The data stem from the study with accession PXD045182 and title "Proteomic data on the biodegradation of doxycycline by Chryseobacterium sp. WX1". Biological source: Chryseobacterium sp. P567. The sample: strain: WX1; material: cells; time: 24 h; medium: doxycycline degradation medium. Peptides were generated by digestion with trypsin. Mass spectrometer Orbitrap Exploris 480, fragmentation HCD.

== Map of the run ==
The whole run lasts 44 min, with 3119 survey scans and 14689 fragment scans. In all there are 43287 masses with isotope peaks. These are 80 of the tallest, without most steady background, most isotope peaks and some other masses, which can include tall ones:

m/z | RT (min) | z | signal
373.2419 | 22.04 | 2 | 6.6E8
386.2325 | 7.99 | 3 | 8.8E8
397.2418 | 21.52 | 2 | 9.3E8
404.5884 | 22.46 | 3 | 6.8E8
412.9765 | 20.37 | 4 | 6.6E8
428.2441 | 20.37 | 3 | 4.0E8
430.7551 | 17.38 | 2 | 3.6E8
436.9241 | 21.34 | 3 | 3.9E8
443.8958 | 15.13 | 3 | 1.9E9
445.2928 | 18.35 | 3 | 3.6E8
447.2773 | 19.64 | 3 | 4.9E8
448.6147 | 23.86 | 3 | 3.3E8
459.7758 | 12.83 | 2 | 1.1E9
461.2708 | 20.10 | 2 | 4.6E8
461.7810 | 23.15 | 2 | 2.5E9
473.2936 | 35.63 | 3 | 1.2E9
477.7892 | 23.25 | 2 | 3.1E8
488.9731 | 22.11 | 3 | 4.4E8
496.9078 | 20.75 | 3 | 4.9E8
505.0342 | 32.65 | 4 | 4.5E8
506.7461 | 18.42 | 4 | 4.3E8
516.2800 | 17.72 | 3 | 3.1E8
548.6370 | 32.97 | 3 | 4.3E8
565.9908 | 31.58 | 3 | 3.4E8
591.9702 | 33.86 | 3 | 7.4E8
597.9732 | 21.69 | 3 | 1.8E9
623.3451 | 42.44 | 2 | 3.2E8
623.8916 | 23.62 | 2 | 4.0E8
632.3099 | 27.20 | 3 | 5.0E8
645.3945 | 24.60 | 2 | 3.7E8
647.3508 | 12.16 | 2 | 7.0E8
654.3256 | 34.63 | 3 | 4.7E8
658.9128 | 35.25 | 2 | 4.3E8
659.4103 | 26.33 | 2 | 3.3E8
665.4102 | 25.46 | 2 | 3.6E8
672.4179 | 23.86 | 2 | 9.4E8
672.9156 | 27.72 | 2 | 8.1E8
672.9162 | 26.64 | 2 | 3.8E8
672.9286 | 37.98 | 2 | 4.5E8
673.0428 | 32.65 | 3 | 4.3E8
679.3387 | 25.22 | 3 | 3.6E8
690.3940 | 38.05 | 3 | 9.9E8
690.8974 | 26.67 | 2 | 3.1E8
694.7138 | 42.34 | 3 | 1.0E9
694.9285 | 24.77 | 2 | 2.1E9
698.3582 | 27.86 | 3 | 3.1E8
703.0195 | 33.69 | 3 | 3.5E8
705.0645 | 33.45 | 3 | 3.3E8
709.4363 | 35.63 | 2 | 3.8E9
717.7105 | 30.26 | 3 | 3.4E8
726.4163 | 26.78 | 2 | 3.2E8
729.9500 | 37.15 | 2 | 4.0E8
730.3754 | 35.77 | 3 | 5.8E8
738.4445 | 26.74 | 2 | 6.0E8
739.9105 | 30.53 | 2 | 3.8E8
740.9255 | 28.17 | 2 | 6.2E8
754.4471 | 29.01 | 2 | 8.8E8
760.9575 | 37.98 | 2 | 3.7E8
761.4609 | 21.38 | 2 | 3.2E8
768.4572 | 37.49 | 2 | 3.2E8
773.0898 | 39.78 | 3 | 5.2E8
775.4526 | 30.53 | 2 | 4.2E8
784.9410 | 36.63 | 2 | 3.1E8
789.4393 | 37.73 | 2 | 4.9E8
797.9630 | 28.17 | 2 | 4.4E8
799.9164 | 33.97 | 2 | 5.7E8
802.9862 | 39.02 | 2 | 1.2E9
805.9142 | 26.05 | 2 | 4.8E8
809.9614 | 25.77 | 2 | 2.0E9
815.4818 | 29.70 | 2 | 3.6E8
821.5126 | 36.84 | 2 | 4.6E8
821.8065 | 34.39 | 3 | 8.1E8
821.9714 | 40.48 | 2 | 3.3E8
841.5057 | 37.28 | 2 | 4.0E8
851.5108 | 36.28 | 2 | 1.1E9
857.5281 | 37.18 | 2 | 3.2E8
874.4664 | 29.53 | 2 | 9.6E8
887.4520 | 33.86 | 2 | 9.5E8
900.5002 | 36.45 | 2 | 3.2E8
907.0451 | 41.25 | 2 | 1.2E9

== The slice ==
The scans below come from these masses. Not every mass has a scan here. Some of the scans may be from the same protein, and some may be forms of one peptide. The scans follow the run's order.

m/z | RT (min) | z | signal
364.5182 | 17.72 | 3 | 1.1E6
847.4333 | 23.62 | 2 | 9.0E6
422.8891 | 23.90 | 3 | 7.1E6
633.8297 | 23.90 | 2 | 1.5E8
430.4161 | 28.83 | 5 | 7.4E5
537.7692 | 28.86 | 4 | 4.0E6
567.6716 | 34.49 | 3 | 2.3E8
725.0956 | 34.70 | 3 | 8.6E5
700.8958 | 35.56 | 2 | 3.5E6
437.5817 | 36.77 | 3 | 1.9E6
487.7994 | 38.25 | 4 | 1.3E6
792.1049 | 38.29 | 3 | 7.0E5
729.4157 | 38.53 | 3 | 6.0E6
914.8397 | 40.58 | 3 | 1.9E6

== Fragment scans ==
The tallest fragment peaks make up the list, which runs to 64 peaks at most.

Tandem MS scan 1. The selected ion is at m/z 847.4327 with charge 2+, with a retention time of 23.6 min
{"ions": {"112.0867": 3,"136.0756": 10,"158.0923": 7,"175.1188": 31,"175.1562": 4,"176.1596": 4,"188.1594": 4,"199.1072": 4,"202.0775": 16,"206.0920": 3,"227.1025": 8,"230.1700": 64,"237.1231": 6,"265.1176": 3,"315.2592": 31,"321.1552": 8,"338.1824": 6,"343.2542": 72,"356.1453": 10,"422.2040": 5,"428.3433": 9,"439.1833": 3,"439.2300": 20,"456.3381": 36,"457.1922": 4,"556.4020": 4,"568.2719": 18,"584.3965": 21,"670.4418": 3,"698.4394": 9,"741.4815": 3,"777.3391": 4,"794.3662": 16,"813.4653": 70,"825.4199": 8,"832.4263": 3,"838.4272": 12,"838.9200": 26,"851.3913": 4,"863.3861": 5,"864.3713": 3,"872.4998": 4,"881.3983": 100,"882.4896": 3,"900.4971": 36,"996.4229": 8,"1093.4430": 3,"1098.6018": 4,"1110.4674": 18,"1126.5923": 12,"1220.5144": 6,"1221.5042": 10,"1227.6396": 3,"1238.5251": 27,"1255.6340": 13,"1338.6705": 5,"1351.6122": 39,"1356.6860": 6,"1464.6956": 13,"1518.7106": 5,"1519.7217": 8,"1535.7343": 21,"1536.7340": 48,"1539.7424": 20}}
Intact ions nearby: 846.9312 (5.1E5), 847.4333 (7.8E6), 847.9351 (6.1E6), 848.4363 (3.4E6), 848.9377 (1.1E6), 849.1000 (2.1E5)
Assignment: (tmt)-LIQNDSPEETYR (very strong, 99%)
Annotation:
* 175.12 = y1
* 338.18 = y2
* 439.23 = y3
* 568.27 = y4
* 794.37 = y6
* 881.40 = y7
* 996.42 = y8
* 1110.47 = y9
* 1238.53 = y10
* 1351.61 = y11
* 343.25 = b1
* 456.34 = b2
* 584.40 = b3
* 698.44 = b4
* 813.47 = b5
* 900.50 = b6
* 1126.59 = b8
* 1255.63 = b9
* 1356.69 = b10
* 158.09 = y1-17
* 321.16 = y2-17
* 422.20 = y3-17
* 777.34 = y6-17
* 863.39 = y7-18
* 864.37 = y7-17
* 1093.44 = y9-17
* 1220.51 = y10-18
* 1221.50 = y10-17
* 882.49 = b6-18
* 1338.67 = b10-18
* 315.26 = a1
* 428.34 = a2
* 556.40 = a3
* 670.44 = a4
* 872.50 = a6
* 1098.60 = a8
* 1227.64 = a9
* 838.43 = p-18(2+)
* 838.92 = p-17(2+)
* 199.11 = PE-28 internal
* 227.10 = PE internal
* 237.12 = TY-28 internal
* 265.12 = TY internal
* 356.15 = PEE internal
* 457.19 = PEET internal
* 112.09 = imm R-17
* 136.08 = imm Y
* 230.17 = intact tag

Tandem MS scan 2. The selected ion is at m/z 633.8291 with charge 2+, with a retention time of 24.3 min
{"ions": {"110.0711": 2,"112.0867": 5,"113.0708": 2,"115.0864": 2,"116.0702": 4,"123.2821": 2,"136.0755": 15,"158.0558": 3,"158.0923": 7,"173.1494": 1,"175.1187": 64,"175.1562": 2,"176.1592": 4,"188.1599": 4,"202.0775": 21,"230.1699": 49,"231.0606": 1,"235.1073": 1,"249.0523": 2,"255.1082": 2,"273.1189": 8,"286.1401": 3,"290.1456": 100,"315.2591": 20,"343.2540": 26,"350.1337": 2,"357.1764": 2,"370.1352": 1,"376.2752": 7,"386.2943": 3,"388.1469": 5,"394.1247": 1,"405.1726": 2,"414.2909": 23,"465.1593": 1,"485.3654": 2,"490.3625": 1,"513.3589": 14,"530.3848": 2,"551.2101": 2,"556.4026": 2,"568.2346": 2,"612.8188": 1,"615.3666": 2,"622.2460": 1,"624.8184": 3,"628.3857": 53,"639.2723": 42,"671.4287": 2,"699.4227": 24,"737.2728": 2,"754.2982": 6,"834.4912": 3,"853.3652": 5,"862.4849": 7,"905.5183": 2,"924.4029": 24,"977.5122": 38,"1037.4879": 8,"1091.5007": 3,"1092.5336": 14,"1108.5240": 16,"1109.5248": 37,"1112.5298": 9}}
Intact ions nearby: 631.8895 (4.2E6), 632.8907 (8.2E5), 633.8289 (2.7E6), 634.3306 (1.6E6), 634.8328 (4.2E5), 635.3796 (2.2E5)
Assignment: (tmt)-IAVDAYDDR (very strong, 99%)
Annotation:
* 175.12 = y1
* 290.15 = y2
* 405.17 = y3
* 568.23 = y4
* 639.27 = y5
* 754.30 = y6
* 853.37 = y7
* 924.40 = y8
* 343.25 = b1
* 414.29 = b2
* 513.36 = b3
* 628.39 = b4
* 699.42 = b5
* 862.48 = b6
* 977.51 = b7
* 1092.53 = b8
* 158.09 = y1-17
* 273.12 = y2-17
* 388.15 = y3-17
* 551.21 = y4-17
* 622.25 = y5-17
* 737.27 = y6-17
* 315.26 = a1
* 386.29 = a2
* 485.37 = a3
* 671.43 = a5
* 834.49 = a6
* 624.82 = p-18(2+)
* 231.06 = DD internal
* 235.11 = AY internal
* 286.14 = AVD internal
* 350.13 = DAY internal
* 357.18 = AVDA internal
* 394.12 = YDD internal
* 465.16 = DAYD internal
* 112.09 = imm R-17
* 136.08 = imm Y
* 230.17 = intact tag

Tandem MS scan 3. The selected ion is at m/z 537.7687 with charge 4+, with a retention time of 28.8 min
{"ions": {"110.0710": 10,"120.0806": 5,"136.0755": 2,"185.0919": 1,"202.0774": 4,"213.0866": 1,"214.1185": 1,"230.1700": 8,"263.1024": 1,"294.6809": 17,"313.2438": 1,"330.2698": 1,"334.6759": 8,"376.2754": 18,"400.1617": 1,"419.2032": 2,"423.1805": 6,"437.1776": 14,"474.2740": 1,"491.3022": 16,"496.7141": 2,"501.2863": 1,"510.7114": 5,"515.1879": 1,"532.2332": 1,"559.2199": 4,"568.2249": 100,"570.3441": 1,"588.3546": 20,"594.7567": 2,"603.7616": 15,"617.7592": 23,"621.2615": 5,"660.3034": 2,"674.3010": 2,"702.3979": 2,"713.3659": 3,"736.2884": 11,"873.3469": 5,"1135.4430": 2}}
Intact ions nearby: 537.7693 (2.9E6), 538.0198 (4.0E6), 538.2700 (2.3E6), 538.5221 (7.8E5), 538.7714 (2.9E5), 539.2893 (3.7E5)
Assignment: RFDSDDHFDVIVNPDK(tmt) (very strong, 99%)
Annotation:
* 376.28 = y1
* 491.30 = y2
* 588.35 = y3
* 294.68 = y3(2+)
* 702.40 = y4
* 419.20 = b3
* 621.26 = b5
* 736.29 = b6
* 873.35 = b7
* 437.18 = b7(2+)
* 510.71 = b8(2+)
* 1135.44 = b9
* 568.22 = b9(2+)
* 617.76 = b10(2+)
* 674.30 = b11(2+)
* 474.27 = y2-17
* 570.34 = y3-18
* 559.22 = b9-18(2+)
* 185.09 = PD-28 internal
* 213.09 = PD internal
* 214.12 = VN internal
* 263.10 = FD internal
* 400.16 = DHF internal
* 515.19 = DDHF internal
* 110.07 = imm H
* 120.08 = imm F
* 230.17 = intact tag

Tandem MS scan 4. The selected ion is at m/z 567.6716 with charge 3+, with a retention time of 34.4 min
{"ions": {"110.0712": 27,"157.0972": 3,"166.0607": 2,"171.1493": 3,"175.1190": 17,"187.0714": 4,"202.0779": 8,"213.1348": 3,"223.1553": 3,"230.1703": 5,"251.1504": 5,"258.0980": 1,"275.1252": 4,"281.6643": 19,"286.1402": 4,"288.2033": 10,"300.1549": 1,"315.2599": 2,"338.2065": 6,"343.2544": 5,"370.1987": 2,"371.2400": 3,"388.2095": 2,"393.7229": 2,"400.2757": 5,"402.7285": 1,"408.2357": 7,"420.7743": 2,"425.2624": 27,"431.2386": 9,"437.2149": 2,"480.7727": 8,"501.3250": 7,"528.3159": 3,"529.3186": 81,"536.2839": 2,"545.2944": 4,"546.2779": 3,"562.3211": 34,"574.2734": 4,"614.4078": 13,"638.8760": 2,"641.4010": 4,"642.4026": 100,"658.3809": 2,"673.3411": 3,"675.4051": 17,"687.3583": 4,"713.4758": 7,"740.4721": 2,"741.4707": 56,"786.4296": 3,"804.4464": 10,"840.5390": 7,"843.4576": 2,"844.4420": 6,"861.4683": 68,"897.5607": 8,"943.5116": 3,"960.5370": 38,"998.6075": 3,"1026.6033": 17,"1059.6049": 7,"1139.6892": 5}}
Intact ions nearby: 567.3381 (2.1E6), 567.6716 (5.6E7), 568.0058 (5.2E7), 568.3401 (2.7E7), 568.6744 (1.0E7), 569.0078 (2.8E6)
Assignment: (tmt)-IGEIVVGEIHHIR (very strong, 99%)
Annotation:
* 175.12 = y1
* 288.20 = y2
* 425.26 = y3
* 213.13 = y3(2+)
* 562.32 = y4
* 281.66 = y4(2+)
* 675.41 = y5
* 338.21 = y5(2+)
* 804.45 = y6
* 402.73 = y6(2+)
* 861.47 = y7
* 431.24 = y7(2+)
* 960.54 = y8
* 480.77 = y8(2+)
* 1059.60 = y9
* 343.25 = b1
* 400.28 = b2
* 529.32 = b3
* 642.40 = b4
* 741.47 = b5
* 840.54 = b6
* 897.56 = b7
* 1026.60 = b8
* 1139.69 = b9
* 638.88 = b10(2+)
* 408.24 = y3-17
* 545.29 = y4-17
* 658.38 = y5-17
* 786.43 = y6-18
* 393.72 = y6-18(2+)
* 843.46 = y7-18
* 844.44 = y7-17
* 943.51 = y8-17
* 315.26 = a1
* 501.33 = a3
* 614.41 = a4
* 713.48 = a5
* 998.61 = a8
* 157.10 = VG internal
* 187.07 = GE internal
* 223.16 = IH-28 internal
* 251.15 = IH internal
* 275.13 = HH internal
* 286.14 = VGE internal
* 300.15 = GEI internal
* 388.21 = IHH internal
* 437.21 = GEIH internal
* 110.07 = imm H
* 230.17 = intact tag

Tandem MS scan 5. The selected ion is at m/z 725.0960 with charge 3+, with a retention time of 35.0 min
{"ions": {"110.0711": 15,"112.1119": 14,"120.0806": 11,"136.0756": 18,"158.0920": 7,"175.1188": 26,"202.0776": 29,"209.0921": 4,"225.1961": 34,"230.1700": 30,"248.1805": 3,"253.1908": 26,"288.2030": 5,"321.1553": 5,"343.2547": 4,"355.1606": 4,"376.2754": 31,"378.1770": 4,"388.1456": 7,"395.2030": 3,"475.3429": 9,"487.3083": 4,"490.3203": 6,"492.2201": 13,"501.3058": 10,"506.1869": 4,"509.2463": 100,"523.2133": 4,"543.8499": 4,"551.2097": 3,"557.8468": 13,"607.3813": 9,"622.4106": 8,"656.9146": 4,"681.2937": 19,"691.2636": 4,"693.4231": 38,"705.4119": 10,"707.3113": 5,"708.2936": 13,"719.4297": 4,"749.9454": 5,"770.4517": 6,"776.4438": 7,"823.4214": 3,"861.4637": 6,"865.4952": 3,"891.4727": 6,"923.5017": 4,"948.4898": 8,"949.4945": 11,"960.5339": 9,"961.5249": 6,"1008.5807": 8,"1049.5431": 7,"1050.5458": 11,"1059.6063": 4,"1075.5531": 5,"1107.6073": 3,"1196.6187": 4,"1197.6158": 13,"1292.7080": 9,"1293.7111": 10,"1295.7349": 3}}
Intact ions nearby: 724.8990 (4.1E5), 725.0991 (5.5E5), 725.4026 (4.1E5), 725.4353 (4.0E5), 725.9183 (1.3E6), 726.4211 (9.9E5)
Against scan 4, the neutral mass is about 472.27 Da heavier. Recurring here: scan 4's y1, y2, y7, y8 and y9.
Assignment: (tmt)-DK(tmt)IGEIVVGEIHHIR (moderate, 65%)
Annotation:
* 175.12 = y1
* 288.20 = y2
* 861.46 = y7
* 960.53 = y8
* 1059.61 = y9
* 501.31 = b5(2+)
* 557.85 = b6(2+)
* 607.38 = b7(2+)
* 656.91 = b8(2+)
* 749.95 = b10(2+)
* 158.09 = y1-17
* 719.43 = p-17(3+)
* 110.07 = imm H
* 230.17 = intact tag

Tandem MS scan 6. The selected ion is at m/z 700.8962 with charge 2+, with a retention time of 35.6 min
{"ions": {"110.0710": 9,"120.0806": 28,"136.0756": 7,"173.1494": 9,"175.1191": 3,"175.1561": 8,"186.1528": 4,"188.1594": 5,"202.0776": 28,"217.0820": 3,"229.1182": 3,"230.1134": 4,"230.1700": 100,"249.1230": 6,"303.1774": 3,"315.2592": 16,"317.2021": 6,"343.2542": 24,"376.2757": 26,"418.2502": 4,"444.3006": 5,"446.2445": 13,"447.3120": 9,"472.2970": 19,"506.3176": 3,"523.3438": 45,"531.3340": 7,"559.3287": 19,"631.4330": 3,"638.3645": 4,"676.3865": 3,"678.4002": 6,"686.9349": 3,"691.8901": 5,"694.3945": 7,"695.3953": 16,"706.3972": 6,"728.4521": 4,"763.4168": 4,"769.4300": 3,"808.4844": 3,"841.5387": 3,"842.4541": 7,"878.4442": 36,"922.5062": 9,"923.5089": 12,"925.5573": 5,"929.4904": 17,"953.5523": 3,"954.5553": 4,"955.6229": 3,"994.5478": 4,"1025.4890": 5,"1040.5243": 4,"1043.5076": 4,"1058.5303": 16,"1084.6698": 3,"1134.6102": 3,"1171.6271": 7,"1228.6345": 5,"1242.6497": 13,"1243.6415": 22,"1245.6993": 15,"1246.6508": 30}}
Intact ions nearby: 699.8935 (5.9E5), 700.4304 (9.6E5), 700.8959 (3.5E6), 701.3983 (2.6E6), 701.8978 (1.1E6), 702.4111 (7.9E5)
Assignment: (tmt)-IESFGDFK(tmt) (very strong, 99%)
Annotation:
* 376.28 = y1
* 523.34 = y2
* 638.36 = y3
* 695.40 = y4
* 842.45 = y5
* 929.49 = y6
* 1058.53 = y7
* 343.25 = b1
* 472.30 = b2
* 559.33 = b3
* 706.40 = b4
* 763.42 = b5
* 878.44 = b6
* 506.32 = y2-17
* 1040.52 = y7-18
* 315.26 = a1
* 444.30 = a2
* 531.33 = a3
* 678.40 = a4
* 691.89 = p-18(2+)
* 217.08 = ES internal
* 120.08 = imm F
* 230.17 = intact tag

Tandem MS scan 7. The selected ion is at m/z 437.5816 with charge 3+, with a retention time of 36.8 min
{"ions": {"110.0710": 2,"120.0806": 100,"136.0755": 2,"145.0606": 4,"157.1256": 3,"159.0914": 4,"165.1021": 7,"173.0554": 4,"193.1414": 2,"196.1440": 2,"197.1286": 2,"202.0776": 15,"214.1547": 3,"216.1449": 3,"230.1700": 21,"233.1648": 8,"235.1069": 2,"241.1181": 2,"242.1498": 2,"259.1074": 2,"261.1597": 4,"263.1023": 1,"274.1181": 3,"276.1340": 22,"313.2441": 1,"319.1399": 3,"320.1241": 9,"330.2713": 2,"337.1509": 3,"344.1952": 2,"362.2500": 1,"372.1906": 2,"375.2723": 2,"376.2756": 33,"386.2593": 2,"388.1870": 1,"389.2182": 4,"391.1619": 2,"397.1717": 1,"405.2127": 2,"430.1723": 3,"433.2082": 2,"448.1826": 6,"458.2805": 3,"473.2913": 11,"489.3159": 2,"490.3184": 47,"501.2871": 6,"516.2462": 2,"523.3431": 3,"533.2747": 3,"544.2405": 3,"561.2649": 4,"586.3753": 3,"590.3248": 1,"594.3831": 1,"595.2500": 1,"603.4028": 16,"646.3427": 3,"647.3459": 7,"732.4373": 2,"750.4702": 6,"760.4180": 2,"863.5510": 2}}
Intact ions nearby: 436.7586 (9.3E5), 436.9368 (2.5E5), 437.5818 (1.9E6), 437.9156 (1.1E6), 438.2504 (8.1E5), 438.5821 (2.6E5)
Assignment: GDFQIFLNK(tmt) (very strong, 99%)
Annotation:
* 376.28 = y1
* 490.32 = y2
* 603.40 = y3
* 750.47 = y4
* 863.55 = y5
* 173.06 = b2
* 320.12 = b3
* 448.18 = b4
* 561.26 = b5
* 473.29 = y2-17
* 586.38 = y3-17
* 430.17 = b4-18
* 544.24 = b5-17
* 145.06 = a2
* 533.27 = a5
* 214.15 = QI-28 internal
* 233.16 = IF-28 internal
* 235.11 = DF-28 internal
* 242.15 = QI internal
* 261.16 = IF internal
* 263.10 = DF internal
* 276.13 = FQ internal
* 389.22 = FQI internal
* 391.16 = DFQ internal
* 120.08 = imm F
* 230.17 = intact tag

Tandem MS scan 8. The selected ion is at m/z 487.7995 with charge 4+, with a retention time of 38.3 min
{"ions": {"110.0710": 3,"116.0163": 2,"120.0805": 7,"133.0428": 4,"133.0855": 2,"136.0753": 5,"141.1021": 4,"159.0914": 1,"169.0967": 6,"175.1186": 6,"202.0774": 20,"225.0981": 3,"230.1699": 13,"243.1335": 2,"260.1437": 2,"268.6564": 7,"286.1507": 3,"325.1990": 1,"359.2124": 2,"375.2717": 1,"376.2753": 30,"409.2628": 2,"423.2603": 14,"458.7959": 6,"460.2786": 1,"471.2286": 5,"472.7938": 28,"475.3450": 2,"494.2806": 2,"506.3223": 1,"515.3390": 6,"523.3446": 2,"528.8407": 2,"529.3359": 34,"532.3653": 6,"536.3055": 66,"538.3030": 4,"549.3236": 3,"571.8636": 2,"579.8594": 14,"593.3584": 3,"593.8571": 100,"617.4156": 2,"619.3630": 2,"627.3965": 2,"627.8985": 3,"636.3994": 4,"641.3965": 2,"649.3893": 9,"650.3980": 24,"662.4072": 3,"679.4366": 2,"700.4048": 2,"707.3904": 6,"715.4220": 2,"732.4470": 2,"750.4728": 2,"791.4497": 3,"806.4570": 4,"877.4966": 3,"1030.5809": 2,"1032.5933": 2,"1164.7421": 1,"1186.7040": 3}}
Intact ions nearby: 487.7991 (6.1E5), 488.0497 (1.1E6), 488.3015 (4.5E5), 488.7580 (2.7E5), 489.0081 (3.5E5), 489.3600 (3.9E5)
Assignment: (tmt)-EK(tmt)EVLELIC(cam)K(tmt) (very strong, 99%)
Annotation:
* 376.28 = y1
* 536.31 = y2
* 268.66 = y2(2+)
* 649.39 = y3
* 325.20 = y3(2+)
* 359.21 = b1
* 423.26 = b3(2+)
* 472.79 = b4(2+)
* 529.34 = b5(2+)
* 1186.70 = b6
* 593.86 = b6(2+)
* 650.40 = b7(2+)
* 260.14 = y2-17(2+)
* 641.40 = b7-18(2+)
* 243.13 = LE internal
* 133.04 = imm C(cam)
* 230.17 = intact tag

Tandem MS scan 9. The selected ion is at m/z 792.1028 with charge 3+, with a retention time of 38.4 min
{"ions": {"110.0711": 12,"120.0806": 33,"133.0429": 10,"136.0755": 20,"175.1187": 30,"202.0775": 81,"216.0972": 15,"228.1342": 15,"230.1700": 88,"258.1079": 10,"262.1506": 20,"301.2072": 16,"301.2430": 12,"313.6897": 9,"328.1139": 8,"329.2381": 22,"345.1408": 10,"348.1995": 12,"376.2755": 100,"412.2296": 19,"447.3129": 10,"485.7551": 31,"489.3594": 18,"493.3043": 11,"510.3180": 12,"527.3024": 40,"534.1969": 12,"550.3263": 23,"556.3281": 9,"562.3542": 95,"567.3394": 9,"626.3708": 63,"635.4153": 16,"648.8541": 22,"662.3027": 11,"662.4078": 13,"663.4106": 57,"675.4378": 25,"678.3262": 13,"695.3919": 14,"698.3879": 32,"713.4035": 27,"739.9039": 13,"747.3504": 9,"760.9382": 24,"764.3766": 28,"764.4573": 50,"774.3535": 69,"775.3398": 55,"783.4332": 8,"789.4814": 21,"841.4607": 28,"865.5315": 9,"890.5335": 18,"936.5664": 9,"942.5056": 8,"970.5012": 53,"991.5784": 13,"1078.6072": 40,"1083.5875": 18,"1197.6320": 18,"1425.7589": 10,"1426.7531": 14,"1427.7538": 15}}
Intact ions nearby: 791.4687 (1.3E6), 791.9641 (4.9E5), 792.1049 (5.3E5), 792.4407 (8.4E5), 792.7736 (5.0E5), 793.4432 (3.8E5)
Assignment: (tmt)-APEVSQELNVSTTNLWK(tmt) (very strong, 99%)
Annotation:
* 376.28 = y1
* 562.35 = y2
* 675.44 = y3
* 789.48 = y4
* 890.53 = y5
* 991.58 = y6
* 1078.61 = y7
* 301.21 = b1
* 527.30 = b3
* 626.37 = b4
* 713.40 = b5
* 841.46 = b6
* 970.50 = b7
* 1083.59 = b8
* 1197.63 = b9
* 695.39 = b5-18
* 942.51 = a7
* 345.14 = SQE internal
* 230.17 = intact tag

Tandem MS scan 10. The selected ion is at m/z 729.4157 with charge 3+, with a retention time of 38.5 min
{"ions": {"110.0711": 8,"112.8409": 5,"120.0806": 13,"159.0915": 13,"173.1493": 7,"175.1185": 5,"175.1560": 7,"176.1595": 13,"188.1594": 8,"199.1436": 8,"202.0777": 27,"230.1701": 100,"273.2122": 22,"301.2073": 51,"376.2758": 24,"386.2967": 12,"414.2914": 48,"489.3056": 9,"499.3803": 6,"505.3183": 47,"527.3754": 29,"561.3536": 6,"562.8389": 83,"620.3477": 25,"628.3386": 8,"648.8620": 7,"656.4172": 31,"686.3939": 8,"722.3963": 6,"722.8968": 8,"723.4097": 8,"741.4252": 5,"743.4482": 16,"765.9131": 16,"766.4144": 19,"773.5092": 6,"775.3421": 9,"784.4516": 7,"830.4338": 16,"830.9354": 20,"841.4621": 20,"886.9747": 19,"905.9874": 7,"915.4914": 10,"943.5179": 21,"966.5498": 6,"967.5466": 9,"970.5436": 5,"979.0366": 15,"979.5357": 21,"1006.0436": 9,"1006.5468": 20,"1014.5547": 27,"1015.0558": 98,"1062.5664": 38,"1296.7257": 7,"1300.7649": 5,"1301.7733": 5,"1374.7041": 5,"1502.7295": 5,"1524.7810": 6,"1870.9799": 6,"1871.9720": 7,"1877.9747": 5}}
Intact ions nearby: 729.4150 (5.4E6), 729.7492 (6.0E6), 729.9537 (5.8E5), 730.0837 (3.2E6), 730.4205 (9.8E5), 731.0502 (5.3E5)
Assignment: (tmt)-ALIESFGDFK(tmt)DEK(tmt) (very strong, 99%)
Annotation:
* 376.28 = y1
* 505.32 = y2
* 620.35 = y3
* 489.31 = y4(2+)
* 562.84 = y5(2+)
* 1296.73 = y7
* 648.86 = y7(2+)
* 722.40 = y8(2+)
* 765.91 = y9(2+)
* 830.43 = y10(2+)
* 886.97 = y11(2+)
* 943.52 = y12(2+)
* 301.21 = b1
* 414.29 = b2
* 527.38 = b3
* 656.42 = b4
* 743.45 = b5
* 1062.57 = b8
* 841.46 = b11(2+)
* 905.99 = b12(2+)
* 273.21 = a1
* 386.30 = a2
* 499.38 = a3
* 723.41 = p-18(3+)
* 120.08 = imm F
* 230.17 = intact tag
* 722.90 = y8(2+) iso1
* 766.41 = y9(2+) iso1
* 830.94 = y10(2+) iso1

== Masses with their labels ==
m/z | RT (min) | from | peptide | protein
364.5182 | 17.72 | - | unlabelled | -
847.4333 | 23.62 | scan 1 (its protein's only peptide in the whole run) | (tmt)-LIQNDSPEETYR | ABC transporter ATP-binding protein (A0A411DQ50) (rests on one peptide)
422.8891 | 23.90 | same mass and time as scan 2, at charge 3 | (tmt)-IAVDAYDDR | nusA
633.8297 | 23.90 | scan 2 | (tmt)-IAVDAYDDR | nusA
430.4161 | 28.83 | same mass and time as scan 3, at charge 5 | RFDSDDHFDVIVNPDK(tmt) | nusA
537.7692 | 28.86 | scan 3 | RFDSDDHFDVIVNPDK(tmt) | nusA
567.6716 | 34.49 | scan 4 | (tmt)-IGEIVVGEIHHIR | nusA
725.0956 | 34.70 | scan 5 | (tmt)-DK(tmt)IGEIVVGEIHHIR (uncertain) | nusA, if the peptide is right
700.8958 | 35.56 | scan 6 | (tmt)-IESFGDFK(tmt) | nusA
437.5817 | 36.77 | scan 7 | GDFQIFLNK(tmt) | nusA
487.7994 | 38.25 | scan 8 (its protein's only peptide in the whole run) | (tmt)-EK(tmt)EVLELIC(cam)K(tmt) | Response regulator transcription factor (A0A411DIT1) (rests on one peptide)
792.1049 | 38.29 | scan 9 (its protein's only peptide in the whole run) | (tmt)-APEVSQELNVSTTNLWK(tmt) | RNA polymerase sigma factor (A0A411DLL4) (rests on one peptide)
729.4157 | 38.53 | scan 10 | (tmt)-ALIESFGDFK(tmt)DEK(tmt) | nusA
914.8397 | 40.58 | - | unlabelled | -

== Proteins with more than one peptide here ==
- Scans 2, 3, 4, 6, 7 and 10: 6 peptides of Transcription termination/antitermination protein NusA (nusA, A0A1Z3W725, Chryseobacterium indologenes). These scans cover residues 5-17, 39-63, 137-149 and 239-247 of its 411 residues. Scan 5 may belong here too.